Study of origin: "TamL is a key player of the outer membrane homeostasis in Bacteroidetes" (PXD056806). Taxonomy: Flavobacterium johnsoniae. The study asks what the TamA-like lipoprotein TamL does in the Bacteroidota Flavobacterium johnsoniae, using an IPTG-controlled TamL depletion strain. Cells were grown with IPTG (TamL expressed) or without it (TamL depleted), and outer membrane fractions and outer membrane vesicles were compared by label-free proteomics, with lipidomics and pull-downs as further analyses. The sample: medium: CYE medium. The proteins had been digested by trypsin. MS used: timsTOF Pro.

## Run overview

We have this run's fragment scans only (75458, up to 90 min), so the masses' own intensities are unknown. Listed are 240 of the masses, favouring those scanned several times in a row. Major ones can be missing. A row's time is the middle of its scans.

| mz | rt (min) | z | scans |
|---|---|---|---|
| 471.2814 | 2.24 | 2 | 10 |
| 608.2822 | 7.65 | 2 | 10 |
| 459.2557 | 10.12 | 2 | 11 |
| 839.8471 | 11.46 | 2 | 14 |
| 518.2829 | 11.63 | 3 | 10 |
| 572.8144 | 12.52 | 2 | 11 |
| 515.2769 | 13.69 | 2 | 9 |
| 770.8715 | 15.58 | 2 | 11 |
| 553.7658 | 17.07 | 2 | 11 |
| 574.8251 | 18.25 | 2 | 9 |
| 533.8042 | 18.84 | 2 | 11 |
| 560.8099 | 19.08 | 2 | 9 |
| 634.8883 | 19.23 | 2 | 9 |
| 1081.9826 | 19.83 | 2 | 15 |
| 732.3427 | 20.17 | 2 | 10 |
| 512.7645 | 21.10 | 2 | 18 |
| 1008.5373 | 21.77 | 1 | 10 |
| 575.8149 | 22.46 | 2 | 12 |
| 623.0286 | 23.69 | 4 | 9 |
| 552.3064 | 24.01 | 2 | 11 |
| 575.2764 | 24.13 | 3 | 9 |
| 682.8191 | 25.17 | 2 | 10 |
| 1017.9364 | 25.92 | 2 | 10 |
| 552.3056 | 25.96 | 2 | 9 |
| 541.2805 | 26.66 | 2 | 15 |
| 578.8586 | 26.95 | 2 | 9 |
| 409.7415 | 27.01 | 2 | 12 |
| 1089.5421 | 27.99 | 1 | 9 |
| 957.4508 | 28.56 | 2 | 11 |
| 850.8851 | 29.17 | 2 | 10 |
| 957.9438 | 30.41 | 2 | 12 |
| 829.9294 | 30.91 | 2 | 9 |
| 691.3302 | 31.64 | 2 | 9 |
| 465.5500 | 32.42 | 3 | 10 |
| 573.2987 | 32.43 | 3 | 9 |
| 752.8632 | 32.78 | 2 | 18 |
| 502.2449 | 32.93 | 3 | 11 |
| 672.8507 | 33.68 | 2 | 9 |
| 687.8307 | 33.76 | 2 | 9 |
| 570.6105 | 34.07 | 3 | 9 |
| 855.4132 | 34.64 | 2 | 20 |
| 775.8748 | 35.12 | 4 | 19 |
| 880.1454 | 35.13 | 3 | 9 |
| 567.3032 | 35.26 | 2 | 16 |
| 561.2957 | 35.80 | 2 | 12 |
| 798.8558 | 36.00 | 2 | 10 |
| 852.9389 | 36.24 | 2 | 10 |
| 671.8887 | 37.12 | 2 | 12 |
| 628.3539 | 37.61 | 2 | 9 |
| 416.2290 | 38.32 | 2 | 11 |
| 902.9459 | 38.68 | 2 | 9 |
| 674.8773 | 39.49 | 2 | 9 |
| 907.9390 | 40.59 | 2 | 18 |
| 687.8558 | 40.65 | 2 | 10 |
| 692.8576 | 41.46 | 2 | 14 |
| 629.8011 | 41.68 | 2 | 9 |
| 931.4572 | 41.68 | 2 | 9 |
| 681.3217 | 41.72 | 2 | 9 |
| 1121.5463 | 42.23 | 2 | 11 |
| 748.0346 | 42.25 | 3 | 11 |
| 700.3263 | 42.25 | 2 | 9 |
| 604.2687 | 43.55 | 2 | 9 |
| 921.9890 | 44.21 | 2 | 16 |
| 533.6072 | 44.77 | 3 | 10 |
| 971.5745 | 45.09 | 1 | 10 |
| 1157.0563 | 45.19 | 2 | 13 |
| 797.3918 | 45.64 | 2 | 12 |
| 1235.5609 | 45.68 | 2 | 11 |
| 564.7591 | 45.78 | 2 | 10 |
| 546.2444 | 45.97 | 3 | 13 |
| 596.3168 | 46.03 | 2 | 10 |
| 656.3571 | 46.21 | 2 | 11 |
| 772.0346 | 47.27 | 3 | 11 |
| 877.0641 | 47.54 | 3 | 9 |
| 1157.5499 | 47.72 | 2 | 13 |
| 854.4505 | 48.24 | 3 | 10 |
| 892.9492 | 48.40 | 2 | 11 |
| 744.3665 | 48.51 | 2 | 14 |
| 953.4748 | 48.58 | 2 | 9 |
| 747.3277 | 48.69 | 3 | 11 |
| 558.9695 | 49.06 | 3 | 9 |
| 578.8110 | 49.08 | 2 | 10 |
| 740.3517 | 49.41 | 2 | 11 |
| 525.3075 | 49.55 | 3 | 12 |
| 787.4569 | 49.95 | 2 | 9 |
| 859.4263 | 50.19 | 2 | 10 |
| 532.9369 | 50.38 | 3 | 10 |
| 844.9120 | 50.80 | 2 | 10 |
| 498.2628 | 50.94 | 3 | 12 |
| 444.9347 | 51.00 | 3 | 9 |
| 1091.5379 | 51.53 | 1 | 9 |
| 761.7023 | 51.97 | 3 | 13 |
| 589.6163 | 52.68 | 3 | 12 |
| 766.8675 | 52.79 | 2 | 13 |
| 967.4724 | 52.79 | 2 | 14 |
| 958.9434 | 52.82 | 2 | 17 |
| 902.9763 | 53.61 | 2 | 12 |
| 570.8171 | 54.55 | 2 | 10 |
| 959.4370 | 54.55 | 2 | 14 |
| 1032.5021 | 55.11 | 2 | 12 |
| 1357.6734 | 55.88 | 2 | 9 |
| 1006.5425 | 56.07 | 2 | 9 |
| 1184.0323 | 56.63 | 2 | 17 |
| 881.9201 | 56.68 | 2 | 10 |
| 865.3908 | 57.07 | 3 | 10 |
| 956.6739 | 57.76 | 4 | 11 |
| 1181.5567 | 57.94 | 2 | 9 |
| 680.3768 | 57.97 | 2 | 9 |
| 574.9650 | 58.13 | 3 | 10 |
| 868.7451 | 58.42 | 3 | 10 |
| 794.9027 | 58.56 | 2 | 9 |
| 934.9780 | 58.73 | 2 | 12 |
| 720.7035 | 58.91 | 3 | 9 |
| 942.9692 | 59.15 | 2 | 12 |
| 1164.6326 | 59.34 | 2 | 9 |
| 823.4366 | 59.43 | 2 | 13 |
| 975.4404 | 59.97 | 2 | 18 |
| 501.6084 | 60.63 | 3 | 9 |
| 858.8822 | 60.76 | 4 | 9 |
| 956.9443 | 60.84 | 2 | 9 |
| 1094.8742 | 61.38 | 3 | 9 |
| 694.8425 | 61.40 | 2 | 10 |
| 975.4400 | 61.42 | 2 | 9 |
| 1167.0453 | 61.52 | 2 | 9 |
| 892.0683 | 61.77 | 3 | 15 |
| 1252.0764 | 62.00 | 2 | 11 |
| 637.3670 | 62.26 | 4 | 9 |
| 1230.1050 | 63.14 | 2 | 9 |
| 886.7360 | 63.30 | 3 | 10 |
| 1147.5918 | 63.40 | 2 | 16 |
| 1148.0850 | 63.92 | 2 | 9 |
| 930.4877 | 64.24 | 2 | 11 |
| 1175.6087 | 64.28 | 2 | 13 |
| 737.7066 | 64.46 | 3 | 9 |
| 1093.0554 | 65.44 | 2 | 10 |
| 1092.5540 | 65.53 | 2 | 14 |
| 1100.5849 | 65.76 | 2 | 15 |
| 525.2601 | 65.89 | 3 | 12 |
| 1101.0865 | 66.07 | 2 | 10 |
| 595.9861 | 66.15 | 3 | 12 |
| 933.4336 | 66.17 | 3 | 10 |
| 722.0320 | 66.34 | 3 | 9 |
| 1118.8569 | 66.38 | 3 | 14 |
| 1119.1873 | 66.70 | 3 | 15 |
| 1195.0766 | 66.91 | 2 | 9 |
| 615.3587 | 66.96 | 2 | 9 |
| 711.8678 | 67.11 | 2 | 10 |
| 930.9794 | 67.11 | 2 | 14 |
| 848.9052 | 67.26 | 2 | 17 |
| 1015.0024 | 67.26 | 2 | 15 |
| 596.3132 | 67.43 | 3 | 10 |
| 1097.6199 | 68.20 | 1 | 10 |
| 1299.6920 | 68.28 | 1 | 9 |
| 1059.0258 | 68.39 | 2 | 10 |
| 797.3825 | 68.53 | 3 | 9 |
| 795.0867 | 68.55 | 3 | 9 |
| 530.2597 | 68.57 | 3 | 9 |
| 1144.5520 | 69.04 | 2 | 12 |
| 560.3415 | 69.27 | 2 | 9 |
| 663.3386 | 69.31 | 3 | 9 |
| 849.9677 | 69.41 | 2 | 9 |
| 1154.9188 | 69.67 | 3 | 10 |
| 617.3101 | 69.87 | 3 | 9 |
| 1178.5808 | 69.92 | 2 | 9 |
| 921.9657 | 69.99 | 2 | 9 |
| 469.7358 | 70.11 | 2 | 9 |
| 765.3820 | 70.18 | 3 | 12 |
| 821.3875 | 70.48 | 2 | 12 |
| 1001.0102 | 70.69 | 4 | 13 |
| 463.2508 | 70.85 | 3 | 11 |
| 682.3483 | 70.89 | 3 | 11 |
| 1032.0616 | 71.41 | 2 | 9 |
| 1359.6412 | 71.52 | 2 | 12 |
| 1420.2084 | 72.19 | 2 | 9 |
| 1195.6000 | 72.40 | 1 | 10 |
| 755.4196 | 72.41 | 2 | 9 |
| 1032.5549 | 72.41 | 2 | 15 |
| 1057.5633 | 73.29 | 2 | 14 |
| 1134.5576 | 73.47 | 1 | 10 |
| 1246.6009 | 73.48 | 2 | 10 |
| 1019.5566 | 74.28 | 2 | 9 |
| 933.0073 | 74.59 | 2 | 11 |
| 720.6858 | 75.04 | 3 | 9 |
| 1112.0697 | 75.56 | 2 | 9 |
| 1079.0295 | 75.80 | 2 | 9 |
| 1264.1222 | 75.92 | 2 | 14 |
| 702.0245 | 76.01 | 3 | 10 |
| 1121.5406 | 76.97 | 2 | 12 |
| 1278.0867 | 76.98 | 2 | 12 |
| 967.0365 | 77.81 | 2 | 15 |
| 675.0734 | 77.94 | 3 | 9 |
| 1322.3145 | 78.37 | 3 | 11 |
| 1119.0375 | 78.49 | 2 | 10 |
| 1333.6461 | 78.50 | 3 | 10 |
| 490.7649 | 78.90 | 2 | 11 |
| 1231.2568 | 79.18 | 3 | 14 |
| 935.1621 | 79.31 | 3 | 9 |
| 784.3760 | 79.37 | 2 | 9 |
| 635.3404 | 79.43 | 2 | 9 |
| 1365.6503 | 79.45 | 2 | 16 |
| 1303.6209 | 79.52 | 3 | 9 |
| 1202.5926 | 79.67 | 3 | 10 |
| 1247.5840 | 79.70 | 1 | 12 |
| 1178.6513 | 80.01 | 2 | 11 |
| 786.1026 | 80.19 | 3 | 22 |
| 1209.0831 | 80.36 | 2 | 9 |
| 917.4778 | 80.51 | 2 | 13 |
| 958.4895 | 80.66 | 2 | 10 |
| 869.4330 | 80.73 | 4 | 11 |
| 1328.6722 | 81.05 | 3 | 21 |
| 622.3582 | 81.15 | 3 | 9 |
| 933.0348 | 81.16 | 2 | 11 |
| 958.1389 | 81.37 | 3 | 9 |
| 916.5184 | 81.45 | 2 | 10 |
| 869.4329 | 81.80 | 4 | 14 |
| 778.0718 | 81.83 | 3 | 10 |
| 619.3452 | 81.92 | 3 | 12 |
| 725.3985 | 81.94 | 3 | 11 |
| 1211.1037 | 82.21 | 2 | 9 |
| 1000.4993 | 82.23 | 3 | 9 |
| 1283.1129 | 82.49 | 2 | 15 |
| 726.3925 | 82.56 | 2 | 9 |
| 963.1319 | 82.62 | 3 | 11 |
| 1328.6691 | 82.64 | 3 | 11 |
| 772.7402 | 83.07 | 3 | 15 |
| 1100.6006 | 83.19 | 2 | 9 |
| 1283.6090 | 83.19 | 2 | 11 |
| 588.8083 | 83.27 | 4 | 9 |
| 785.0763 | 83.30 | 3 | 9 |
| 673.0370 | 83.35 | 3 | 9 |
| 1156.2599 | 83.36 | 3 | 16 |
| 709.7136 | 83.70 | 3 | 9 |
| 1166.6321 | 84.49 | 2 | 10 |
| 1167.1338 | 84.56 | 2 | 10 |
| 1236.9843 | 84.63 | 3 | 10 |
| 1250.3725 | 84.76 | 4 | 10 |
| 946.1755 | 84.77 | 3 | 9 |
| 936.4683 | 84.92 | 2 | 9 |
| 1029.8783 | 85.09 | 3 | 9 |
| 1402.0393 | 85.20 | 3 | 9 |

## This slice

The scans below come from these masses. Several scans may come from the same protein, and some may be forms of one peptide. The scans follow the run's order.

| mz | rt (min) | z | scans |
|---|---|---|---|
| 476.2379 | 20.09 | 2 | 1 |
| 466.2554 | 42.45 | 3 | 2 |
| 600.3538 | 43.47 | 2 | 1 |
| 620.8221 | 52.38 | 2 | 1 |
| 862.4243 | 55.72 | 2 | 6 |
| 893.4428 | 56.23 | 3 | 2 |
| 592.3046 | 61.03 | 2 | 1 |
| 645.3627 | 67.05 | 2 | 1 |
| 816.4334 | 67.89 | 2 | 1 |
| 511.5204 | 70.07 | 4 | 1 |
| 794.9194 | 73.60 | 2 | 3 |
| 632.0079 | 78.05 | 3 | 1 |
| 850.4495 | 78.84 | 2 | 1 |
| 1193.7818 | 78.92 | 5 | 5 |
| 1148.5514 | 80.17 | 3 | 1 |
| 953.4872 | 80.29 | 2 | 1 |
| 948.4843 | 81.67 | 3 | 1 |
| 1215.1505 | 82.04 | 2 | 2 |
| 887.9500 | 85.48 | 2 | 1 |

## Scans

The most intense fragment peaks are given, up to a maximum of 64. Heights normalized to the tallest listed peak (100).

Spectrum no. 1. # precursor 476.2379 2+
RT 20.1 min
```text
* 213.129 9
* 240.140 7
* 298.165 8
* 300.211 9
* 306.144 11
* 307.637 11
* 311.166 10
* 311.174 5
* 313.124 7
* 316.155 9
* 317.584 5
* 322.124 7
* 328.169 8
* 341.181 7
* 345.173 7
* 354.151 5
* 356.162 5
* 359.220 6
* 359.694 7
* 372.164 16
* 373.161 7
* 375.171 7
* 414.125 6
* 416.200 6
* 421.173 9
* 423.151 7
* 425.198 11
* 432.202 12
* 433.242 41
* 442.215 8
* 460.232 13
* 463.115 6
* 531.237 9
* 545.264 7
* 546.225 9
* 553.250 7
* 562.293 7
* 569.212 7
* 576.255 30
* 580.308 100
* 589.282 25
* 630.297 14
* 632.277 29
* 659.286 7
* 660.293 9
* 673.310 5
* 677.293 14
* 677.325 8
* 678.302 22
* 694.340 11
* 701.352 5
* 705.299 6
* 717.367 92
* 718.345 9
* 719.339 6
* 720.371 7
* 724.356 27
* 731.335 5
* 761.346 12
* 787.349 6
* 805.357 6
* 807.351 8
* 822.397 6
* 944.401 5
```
Ions assigned: 433.242 [y4]; 580.308 [y5]; 717.367 [y6]; 372.164 [b3]; 576.255 [b5]; 677.293 [b6]; 805.357 [b7]; 562.293 [y5-H2O]; 354.151 [b3-H2O]; 659.286 [b6-H2O]; 787.349 [b7-H2O]; 306.144 [internal FGT]; 432.202 [internal FHF]
Peptide candidates:
#1 SFHFGTQK - 0.99

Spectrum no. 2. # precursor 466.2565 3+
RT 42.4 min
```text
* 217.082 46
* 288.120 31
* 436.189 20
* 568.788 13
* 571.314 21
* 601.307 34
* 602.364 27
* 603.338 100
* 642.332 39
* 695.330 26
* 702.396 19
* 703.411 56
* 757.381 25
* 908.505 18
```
Ions assigned: 603.338 [y4]; 702.396 [y5]; 568.788 [y9(2+)]; 642.332 [y10(2+)]; 695.330 [b6]; 217.082 [internal SE]
Peptide candidates:
#1 LFSEAFVYHKR - 0.90

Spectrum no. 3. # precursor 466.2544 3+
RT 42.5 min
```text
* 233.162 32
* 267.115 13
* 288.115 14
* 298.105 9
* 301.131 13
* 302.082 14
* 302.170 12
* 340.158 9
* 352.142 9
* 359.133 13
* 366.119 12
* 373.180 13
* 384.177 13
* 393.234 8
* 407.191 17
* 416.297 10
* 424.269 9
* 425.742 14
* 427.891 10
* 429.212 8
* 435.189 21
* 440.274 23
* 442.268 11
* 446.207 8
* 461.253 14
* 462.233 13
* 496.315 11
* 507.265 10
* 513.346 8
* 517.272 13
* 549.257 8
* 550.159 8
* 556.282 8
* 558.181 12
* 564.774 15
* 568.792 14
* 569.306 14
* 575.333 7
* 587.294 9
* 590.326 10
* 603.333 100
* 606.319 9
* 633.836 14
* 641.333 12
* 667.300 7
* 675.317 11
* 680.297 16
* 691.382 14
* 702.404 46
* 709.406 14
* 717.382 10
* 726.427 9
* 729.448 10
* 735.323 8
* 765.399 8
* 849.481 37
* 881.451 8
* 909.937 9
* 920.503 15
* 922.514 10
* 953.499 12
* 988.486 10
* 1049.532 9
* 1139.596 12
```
Same precursor as scan 2 and at about the same time. The peaks in common include scan 2's y4, y5 and y9(2+).
Ions assigned: 440.274 [y3]; 603.333 [y4]; 302.170 [y4(2+)]; 702.404 [y5]; 849.481 [y6]; 920.503 [y7]; 1049.532 [y8]; 568.792 [y9(2+)]; 233.162 [a2]; 288.115 [internal SEA]
Peptide candidates:
#1 LFSEAFVYHKR - 0.90

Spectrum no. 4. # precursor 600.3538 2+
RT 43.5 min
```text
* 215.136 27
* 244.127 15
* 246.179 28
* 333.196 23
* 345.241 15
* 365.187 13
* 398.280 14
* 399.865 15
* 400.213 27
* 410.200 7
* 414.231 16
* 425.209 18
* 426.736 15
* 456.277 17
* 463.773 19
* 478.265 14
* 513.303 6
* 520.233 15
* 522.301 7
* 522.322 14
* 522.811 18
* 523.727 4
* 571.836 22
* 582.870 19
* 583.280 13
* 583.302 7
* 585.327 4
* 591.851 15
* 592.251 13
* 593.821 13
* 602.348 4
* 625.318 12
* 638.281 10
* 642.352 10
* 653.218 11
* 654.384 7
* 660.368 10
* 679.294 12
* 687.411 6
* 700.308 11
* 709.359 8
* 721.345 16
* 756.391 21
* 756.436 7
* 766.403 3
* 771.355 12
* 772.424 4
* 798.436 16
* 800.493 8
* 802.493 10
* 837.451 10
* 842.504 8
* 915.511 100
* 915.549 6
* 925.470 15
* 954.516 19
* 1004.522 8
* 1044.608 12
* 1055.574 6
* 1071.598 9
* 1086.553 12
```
Ions assigned: 246.179 [y2]; 687.411 [y6]; 800.493 [y7]; 915.511 [y8]; 522.301 [y9(2+)]; 571.836 [y10(2+)]; 400.213 [b4]; 513.303 [b5]; 642.352 [b6]; 756.391 [b7]; 954.516 [b9]; 625.318 [b6-NH3]; 837.451 [b8-H2O]; 591.851 [parent-NH3(2+)]; 456.277 [internal VKDL]
Peptide candidates:
#1 GVKDLENVVVK - 0.99

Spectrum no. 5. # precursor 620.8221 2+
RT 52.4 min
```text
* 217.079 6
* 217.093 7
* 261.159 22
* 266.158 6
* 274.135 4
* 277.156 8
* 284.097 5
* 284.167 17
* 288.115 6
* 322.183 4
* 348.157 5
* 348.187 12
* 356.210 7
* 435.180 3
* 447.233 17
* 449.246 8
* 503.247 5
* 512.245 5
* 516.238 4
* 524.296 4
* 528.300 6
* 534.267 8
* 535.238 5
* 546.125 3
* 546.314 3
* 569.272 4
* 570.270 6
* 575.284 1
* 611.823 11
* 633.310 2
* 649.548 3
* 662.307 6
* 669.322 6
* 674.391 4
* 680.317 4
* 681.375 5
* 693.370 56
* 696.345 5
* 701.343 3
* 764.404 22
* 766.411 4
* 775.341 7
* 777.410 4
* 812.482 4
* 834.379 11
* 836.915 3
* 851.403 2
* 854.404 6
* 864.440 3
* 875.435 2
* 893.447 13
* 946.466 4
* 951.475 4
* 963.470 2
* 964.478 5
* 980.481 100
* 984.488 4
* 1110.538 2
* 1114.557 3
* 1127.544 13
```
Against scan 3, the neutral mass is about 156.11 Da lighter. Shifted by that mass: scan 3's y3 to 284.167 (y2 here), y4 to 447.233 (y3 here), y6 to 693.370 (y5 here), y7 to 764.404 (y6 here).
Ions assigned: 284.167 [y2]; 447.233 [y3]; 693.370 [y5]; 764.404 [y6]; 893.447 [y7]; 980.481 [y8]; 1127.544 [y9]; 261.159 [b2]; 348.187 [b3]; 266.158 [y2-H2O]; 875.435 [y7-H2O]; 611.823 [parent-H2O(2+)]; 217.079 [internal SE]; 288.115 [internal SEA]
Peptide candidates:
#1 LFSEAFVYHK - 0.99

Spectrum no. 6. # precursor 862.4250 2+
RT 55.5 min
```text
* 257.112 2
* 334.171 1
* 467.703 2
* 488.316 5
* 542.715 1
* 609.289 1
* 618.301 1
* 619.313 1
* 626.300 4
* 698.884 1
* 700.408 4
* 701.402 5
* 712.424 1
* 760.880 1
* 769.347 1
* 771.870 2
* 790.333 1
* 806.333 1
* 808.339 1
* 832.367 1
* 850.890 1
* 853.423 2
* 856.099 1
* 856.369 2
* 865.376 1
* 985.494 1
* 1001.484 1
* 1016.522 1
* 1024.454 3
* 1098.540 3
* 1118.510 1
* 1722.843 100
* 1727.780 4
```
Ions assigned: 488.316 [y4]; 1001.484 [y9]; 1098.540 [y10]; 618.301 [y11(2+)]; 626.300 [b6]; 1024.454 [b10]; 609.289 [y11-H2O(2+)]; 853.423 [parent-H2O(2+)]
Peptide candidates:
#1 GFGNIHPGEDPDLSIR - 0.90

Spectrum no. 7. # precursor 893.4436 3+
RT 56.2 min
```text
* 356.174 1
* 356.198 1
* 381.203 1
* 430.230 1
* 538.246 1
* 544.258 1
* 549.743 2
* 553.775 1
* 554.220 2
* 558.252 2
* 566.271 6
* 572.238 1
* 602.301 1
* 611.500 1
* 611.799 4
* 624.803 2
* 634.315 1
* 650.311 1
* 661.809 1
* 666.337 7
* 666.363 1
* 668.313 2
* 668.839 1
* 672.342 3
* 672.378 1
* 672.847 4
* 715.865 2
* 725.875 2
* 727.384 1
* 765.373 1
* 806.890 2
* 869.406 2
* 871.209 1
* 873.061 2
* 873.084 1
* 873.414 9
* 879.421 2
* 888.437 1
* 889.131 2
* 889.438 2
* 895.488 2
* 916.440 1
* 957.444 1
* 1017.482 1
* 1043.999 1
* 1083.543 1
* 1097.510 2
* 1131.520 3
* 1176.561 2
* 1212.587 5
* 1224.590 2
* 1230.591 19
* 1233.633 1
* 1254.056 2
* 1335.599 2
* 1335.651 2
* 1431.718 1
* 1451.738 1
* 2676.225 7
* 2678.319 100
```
Ions assigned: no assignments
Peptide candidates: not identified

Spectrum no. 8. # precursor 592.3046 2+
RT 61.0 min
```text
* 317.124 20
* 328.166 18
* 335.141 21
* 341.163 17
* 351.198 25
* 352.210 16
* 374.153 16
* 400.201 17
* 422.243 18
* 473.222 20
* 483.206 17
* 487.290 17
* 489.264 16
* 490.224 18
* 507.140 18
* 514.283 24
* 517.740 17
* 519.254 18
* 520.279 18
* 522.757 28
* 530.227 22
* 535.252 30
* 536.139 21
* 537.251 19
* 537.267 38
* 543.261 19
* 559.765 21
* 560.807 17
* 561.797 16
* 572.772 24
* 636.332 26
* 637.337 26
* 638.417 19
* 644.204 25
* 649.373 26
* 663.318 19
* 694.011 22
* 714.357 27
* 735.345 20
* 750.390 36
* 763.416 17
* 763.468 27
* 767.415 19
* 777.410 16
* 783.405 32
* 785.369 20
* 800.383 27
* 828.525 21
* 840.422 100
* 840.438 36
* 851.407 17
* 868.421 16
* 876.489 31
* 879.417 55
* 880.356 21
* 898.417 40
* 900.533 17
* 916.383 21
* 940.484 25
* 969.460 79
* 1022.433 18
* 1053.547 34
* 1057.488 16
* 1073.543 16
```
Ions assigned: 351.198 [y3]; 422.243 [y4]; 537.267 [y5]; 636.332 [y6]; 783.405 [y7]; 840.422 [y8]; 969.460 [y9]; 519.254 [y5-H2O]
Peptide candidates:
#1 ITEGFVDAFGK - 0.99

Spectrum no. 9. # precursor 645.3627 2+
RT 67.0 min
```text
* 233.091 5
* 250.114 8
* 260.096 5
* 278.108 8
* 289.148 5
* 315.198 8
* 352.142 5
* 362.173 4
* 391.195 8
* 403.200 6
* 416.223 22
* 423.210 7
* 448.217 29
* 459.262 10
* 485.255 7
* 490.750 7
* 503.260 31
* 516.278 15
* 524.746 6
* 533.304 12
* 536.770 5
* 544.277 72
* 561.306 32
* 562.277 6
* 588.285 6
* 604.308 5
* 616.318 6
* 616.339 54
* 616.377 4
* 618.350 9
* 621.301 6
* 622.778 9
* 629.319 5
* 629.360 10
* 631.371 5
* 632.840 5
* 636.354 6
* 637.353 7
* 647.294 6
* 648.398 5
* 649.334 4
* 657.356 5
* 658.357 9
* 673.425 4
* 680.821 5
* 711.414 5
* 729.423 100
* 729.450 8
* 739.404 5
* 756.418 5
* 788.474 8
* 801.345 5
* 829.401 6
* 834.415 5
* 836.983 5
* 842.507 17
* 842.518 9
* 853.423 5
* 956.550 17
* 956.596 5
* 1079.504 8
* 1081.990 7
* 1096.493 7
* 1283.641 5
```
Ions assigned: 416.223 [y4]; 503.260 [y5]; 616.339 [y6]; 729.423 [y7]; 842.507 [y8]; 956.550 [y9]; 448.217 [b4]; 561.306 [b5]; 711.414 [y7-H2O]; 544.277 [b5-NH3]; 657.356 [b6-NH3]; 533.304 [a5]; 636.354 [parent-H2O(2+)]; 391.195 [internal IYN]
Peptide candidates:
#1 GIYNIIISPGSR - 0.99

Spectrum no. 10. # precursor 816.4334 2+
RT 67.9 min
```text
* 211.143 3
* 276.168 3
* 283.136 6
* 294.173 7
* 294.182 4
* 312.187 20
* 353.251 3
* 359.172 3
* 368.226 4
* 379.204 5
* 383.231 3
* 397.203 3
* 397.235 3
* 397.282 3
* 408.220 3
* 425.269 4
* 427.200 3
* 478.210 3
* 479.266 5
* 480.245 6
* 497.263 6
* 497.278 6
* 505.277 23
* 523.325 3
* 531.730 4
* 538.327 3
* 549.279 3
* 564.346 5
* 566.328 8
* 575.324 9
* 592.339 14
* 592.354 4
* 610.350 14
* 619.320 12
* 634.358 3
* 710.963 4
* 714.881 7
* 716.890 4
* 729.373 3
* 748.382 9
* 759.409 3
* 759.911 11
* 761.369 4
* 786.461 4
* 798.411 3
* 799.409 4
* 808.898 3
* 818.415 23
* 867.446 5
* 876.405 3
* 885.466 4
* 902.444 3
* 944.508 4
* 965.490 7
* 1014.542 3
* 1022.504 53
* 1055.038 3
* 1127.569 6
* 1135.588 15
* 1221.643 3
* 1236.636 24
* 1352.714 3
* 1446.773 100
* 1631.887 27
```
Ions assigned: 294.182 [y2]; 408.220 [y3]; 505.277 [y4]; 619.320 [y5]; 818.415 [y7]; 965.490 [y8]; 1022.504 [y9]; 1135.588 [y10]; 1236.636 [y11]; 1446.773 [y13]; 759.409 [y14(2+)]; 283.136 [b3]; 497.278 [b5]; 610.350 [b6]; 1127.569 [b11]; 276.168 [y2-H2O]; 714.881 [y13-H2O(2+)]; 479.266 [b5-H2O]; 480.245 [b5-NH3]; 592.339 [b6-H2O]; 211.143 [internal PL]; 359.172 [internal PNF]; 383.231 [internal APLT]
Peptide candidates:
#1 NAPLTIGFAQNPNFK - 0.99

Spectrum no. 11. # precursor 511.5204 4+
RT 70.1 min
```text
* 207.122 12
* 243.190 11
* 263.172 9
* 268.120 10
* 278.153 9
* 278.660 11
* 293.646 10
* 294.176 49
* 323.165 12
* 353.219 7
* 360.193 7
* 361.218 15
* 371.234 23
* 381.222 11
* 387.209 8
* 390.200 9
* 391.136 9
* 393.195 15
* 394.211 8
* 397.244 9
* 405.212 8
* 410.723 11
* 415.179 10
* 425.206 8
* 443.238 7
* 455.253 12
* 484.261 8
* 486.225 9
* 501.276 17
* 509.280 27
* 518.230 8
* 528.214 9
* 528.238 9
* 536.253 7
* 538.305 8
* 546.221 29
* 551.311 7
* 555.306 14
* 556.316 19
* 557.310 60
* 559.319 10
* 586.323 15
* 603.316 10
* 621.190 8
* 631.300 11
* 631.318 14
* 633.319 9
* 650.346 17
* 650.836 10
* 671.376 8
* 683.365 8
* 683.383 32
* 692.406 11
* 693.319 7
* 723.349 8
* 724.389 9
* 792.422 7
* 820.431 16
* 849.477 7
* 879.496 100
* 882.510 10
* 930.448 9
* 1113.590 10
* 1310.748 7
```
Ions assigned: 294.176 [y2]; 683.383 [y5]; 879.496 [y7]; 1113.590 [y9]; 557.310 [y9(2+)]; 650.346 [y11(2+)]; 371.234 [b3]; 631.318 [b5]; 930.448 [b8]; 405.212 [y3-H2O]; 353.219 [b3-H2O]; 603.316 [a5]; 518.230 [internal KEEM]; 586.323 [internal PVFLE]
Peptide candidates:
#1 LKEEMIADPHPVFLEFK - 0.90

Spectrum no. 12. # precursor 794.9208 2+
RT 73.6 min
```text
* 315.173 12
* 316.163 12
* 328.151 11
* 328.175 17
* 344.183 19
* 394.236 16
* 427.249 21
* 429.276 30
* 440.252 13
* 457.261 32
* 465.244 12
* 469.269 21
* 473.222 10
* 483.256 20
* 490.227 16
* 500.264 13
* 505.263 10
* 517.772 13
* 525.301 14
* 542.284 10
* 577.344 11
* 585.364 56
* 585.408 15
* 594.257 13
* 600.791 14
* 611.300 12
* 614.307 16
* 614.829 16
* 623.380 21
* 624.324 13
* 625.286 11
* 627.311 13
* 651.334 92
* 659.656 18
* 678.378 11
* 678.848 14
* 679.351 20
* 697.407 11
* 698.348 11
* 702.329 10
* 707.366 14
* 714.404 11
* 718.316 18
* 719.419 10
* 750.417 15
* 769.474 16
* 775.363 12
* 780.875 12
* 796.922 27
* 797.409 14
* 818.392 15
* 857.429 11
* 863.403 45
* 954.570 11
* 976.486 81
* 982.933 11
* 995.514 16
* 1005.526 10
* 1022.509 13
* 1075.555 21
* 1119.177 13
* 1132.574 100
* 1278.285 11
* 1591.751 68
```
Ions assigned: 863.403 [y7]; 976.486 [y8]; 1075.555 [y9]; 1132.574 [y10]; 344.183 [b3]; 678.848 [y12-H2O(2+)]; 473.222 [internal LTEE]; 679.351 [y12-H2O(2+) M+1]
Peptide candidates:
#1 LTEIGVLTEELDEK - 0.90

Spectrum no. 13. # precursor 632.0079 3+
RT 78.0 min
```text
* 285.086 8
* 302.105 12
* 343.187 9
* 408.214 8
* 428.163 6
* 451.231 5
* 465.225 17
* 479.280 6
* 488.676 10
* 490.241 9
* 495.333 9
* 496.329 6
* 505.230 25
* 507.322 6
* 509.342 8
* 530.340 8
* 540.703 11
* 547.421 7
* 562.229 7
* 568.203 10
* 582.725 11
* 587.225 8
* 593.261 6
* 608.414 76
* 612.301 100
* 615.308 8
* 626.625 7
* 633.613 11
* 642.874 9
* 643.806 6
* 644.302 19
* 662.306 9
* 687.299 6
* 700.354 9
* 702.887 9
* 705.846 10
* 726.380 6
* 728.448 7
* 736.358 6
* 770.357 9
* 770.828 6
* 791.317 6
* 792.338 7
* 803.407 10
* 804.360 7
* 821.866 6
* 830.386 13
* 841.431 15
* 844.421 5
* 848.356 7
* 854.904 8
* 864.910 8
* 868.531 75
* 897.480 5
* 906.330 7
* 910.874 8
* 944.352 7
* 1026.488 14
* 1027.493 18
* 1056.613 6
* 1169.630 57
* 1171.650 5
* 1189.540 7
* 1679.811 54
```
Ions assigned: 408.214 [y4]; 465.225 [y5]; 612.301 [y6]; 1026.488 [y9]; 1189.540 [y10]; 643.806 [y11(2+)]; 700.354 [y12(2+)]; 495.333 [b5]; 608.414 [b6]; 868.531 [b8]; 1169.630 [b10]; 505.230 [y9-NH3(2+)]; 562.229 [internal PYWD]
Peptide candidates:
#1 KPGLVIPYWDIFGSSSK - 0.99

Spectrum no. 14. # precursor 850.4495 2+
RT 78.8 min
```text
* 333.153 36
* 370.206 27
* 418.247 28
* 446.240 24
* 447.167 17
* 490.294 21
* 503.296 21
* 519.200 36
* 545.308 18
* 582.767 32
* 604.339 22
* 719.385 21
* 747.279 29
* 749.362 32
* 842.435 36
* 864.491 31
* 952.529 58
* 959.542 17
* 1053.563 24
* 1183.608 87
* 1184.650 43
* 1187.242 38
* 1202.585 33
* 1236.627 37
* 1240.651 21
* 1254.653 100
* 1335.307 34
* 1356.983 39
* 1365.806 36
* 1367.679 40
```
Ions assigned: 503.296 [y5]; 604.339 [y6]; 864.491 [y8]; 1183.608 [y11]; 1254.653 [y12]; 446.240 [b4]; 749.362 [b7]; 1236.627 [y12-H2O]; 418.247 [a4]; 333.153 [internal NFA]
Peptide candidates:
#1 AINFAMTSFLTTGGIR - 0.90

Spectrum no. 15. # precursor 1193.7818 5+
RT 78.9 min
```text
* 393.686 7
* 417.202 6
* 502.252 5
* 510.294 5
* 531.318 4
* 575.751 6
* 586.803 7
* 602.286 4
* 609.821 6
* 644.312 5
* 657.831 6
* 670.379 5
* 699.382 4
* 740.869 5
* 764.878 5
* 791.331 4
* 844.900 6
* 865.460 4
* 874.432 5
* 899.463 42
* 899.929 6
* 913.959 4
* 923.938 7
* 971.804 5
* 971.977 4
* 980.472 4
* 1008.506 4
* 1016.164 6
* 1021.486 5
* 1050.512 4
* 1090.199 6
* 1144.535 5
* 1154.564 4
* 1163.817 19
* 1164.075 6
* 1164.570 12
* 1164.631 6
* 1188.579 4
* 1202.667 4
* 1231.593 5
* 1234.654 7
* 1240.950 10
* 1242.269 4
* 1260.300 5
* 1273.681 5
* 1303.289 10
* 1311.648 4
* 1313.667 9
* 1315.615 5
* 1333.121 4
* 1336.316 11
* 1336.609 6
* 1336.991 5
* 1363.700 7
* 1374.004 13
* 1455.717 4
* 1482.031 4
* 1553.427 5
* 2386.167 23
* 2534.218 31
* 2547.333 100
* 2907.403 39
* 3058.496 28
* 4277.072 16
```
Ions assigned: no assignments
Peptide candidates: unknown

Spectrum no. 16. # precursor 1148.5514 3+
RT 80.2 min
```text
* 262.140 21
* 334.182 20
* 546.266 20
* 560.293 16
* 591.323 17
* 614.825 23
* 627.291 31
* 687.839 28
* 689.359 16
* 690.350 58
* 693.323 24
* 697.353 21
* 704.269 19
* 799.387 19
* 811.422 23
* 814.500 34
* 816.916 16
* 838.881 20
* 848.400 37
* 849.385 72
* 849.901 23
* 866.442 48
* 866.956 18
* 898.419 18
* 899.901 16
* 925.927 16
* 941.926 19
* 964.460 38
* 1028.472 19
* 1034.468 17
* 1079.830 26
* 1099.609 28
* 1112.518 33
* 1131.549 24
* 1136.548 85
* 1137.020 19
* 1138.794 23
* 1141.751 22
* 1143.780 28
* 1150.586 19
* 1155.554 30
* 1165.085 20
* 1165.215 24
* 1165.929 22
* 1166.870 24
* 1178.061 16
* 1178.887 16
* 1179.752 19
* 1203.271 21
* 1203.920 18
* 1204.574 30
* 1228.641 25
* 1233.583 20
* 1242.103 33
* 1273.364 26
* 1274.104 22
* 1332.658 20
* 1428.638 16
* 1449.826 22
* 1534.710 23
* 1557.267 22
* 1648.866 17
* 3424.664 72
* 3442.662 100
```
Ions assigned: 262.140 [y2]; 560.293 [y5]; 689.359 [y6]; 849.385 [y7]; 627.291 [y10(2+)]; 898.419 [y15(2+)]; 941.926 [y16(2+)]; 1137.020 [y20(2+)]; 814.500 [b7]; 1228.641 [b11]; 1648.866 [b15]; 838.881 [y14-H2O(2+)]
Peptide candidates:
#1 LPVMFIIENNGYGLSTPTNEQYLC(cam)ENLADK - 0.90

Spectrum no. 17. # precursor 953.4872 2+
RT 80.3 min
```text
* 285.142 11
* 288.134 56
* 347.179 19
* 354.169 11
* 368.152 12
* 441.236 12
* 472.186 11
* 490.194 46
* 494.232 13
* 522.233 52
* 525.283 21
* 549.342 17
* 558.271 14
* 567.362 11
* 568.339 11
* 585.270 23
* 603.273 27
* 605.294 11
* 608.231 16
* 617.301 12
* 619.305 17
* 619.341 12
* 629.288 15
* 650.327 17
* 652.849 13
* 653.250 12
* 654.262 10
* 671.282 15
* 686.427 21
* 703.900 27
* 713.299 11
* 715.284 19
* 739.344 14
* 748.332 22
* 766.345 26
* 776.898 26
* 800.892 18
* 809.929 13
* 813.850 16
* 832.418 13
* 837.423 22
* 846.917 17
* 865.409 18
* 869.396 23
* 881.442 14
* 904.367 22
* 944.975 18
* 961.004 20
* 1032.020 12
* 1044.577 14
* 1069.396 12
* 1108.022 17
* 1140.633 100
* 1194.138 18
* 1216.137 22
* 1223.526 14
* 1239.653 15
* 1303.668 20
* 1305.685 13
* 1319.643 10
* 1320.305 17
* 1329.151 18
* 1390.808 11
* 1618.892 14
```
Ions assigned: 1140.633 [y10]; 1303.668 [y11]; 809.929 [y14(2+)]; 288.134 [b2]; 490.194 [b4]; 603.273 [b5]; 766.345 [b6]; 472.186 [b4-H2O]; 585.270 [b5-H2O]; 748.332 [b6-H2O]; 944.975 [parent-NH3(2+)]
Peptide candidates:
#1 TWSDIYPLSFSYVISK - 0.90

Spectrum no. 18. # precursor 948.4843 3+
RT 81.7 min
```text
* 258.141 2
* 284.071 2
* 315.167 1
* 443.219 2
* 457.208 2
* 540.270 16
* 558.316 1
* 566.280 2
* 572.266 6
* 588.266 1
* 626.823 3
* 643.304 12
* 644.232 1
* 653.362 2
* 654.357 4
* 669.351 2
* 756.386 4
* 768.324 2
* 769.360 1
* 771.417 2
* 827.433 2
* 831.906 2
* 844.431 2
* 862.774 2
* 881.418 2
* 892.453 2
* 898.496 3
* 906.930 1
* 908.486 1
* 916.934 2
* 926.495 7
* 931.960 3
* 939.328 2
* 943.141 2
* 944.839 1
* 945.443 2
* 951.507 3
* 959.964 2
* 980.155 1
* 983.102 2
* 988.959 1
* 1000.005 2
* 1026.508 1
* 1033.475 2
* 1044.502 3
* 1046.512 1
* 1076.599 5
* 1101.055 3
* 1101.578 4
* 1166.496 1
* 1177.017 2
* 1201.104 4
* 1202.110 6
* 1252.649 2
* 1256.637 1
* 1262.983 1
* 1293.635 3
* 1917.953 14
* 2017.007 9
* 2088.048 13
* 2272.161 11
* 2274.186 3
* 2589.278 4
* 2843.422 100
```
Ions assigned: 540.270 [y4]; 653.362 [y5]; 566.280 [y9(2+)]; 881.418 [y15(2+)]; 1917.953 [y17]; 2017.007 [y18]; 2088.048 [y19]; 1101.055 [y20(2+)]; 2272.161 [y21]; 1201.104 [y22(2+)]; 1293.635 [y24(2+)]; 258.141 [b3]; 315.167 [b4]; 443.219 [b5]; 572.266 [b6]; 643.304 [b7]; 756.386 [b8]; 827.433 [b9]; 926.495 [b10]; 1026.508 [y8-H2O]; 1000.005 [y18-H2O(2+)]; 1256.637 [y23-NH3(2+)]; 908.486 [b10-H2O]; 1252.649 [b14-H2O]; 898.496 [a10]; 2843.422 [parent]
Peptide candidates:
#1 SGIGQEAIAVGVTSVLDDSEYVLPMHR - 0.90

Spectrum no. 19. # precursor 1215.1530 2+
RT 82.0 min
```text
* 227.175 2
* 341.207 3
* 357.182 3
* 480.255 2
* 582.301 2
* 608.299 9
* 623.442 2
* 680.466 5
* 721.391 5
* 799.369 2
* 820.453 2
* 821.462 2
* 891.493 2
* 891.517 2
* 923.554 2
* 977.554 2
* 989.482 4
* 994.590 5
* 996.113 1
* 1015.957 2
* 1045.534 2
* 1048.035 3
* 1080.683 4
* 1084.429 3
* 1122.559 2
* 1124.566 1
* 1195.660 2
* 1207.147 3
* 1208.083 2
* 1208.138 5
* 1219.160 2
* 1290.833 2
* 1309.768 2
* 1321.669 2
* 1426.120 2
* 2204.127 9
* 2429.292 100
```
Ions assigned: 608.299 [y5]; 721.391 [y6]; 820.453 [y7]; 891.493 [y8]; 1321.669 [y12]; 1045.534 [y20(2+)]; 227.175 [b2]; 680.466 [b7]; 923.554 [b9]; 994.590 [b10]; 1195.660 [b12]; 989.482 [y9-NH3]; 977.554 [b10-NH3]; 2429.292 [parent]; 821.462 [y7 M+1]
Peptide candidates:
#1 LILIGGINEANSIDDAVLENFAK - 0.99

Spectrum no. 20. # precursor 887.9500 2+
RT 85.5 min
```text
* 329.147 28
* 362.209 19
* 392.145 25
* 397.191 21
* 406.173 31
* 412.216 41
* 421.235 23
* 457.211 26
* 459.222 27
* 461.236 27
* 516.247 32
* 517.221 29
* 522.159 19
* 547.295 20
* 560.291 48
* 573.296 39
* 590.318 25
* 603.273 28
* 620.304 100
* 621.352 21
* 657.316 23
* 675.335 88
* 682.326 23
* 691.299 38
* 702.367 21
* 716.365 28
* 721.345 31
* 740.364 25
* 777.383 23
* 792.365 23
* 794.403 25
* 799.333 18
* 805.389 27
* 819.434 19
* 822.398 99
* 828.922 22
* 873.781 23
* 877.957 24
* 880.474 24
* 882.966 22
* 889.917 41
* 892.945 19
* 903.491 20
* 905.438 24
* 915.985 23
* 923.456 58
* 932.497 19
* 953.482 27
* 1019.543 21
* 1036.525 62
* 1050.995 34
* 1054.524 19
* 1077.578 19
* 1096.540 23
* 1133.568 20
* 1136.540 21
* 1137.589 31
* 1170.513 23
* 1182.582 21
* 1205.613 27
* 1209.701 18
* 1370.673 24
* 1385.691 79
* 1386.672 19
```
Ions assigned: 953.482 [y8]; 675.335 [b6]; 822.398 [b7]; 923.456 [b8]; 1036.525 [b9]; 1137.589 [b10]; 620.304 [y5-H2O]; 721.345 [y6-H2O]; 657.316 [b6-H2O]; 905.438 [b8-H2O]; 794.403 [a7]; 362.209 [internal LFT]; 392.145 [internal FED]; 406.173 [internal NYQ]
Peptide candidates:
#1 LGFEDLFTITNYQLT - 0.90

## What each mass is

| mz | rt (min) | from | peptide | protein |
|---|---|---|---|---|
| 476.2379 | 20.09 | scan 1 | SFHFGTQK | Dehydrogenase, E1 component (A5FG15) |
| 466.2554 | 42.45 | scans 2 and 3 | LFSEAFVYHKR | Glycosyltransferase, catalytic subunit of cellulose synthase and poly-beta-1,6-N-acetylglucosamine synthase (A0A1M5MCW5) |
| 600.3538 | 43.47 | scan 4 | GVKDLENVVVK | Cobalt-zinc-cadmium resistance protein CzcA (A0A1M5MNE7) |
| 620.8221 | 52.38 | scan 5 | LFSEAFVYHK | Glycosyltransferase, catalytic subunit of cellulose synthase and poly-beta-1,6-N-acetylglucosamine synthase (A0A1M5MCW5) |
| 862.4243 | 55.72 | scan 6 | GFGNIHPGEDPDLSIR | Glycosyltransferase, catalytic subunit of cellulose synthase and poly-beta-1,6-N-acetylglucosamine synthase (A0A1M5MCW5) |
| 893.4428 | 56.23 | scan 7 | no label | - |
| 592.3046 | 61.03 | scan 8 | ITEGFVDAFGK | Dehydrogenase, E1 component (A5FG15) |
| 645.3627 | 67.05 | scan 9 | GIYNIIISPGSR | menD |
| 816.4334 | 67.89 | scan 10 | NAPLTIGFAQNPNFK | menD |
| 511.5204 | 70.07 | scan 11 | LKEEMIADPHPVFLEFK | Dehydrogenase, E1 component (A5FG15) |
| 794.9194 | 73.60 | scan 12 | LTEIGVLTEELDEK | Dehydrogenase, E1 component (A5FG15) |
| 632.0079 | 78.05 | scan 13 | KPGLVIPYWDIFGSSSK | GCN5-related N-acetyltransferase (A5FBV7) |
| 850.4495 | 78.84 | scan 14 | AINFAMTSFLTTGGIR | Glycosyltransferase, catalytic subunit of cellulose synthase and poly-beta-1,6-N-acetylglucosamine synthase (A0A1M5MCW5) |
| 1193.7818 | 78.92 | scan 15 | no label | - |
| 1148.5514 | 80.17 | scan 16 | LPVMFIIENNGYGLSTPTNEQYLC(cam)ENLADK | Dehydrogenase, E1 component (A5FG15) |
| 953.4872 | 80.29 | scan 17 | TWSDIYPLSFSYVISK | GCN5-related N-acetyltransferase (A5FBV7) |
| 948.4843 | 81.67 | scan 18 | SGIGQEAIAVGVTSVLDDSEYVLPMHR | Dehydrogenase, E1 component (A5FG15) |
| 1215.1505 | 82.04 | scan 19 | LILIGGINEANSIDDAVLENFAK | menD |
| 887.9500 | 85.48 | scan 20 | LGFEDLFTITNYQLT | GCN5-related N-acetyltransferase (A5FBV7) |

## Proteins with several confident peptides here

- Scans 1, 8, 11, 12, 16 and 18: 6 peptides of Dehydrogenase, E1 component (Fjoh_2840, A5FG15). These scans cover residues 44-70, 103-110, 169-198, 224-240, 277-290 and 377-387 of its 658 residues.
- Scans 2, 3, 5, 6 and 14: 4 peptides of Glycosyltransferase, catalytic subunit of cellulose synthase and poly-beta-1,6-N-acetylglucosamine synthase (SAMN05444388_104113, A0A1M5MCW5). These scans cover residues 129-144, 172-187 and 197-207 of its 332 residues.
- Scans 9, 10 and 19: 3 peptides of 2-succinyl-5-enolpyruvyl-6-hydroxy-3-cyclohexene-1-carboxylate synthase (menD, A5FG67). These scans cover residues 20-46 and 212-234 of its 554 residues.
- Scans 13, 17 and 20: 3 peptides of GCN5-related N-acetyltransferase (Fjoh_4304, A5FBV7). These scans cover residues 69-85, 129-144 and 229-243 of its 243 residues.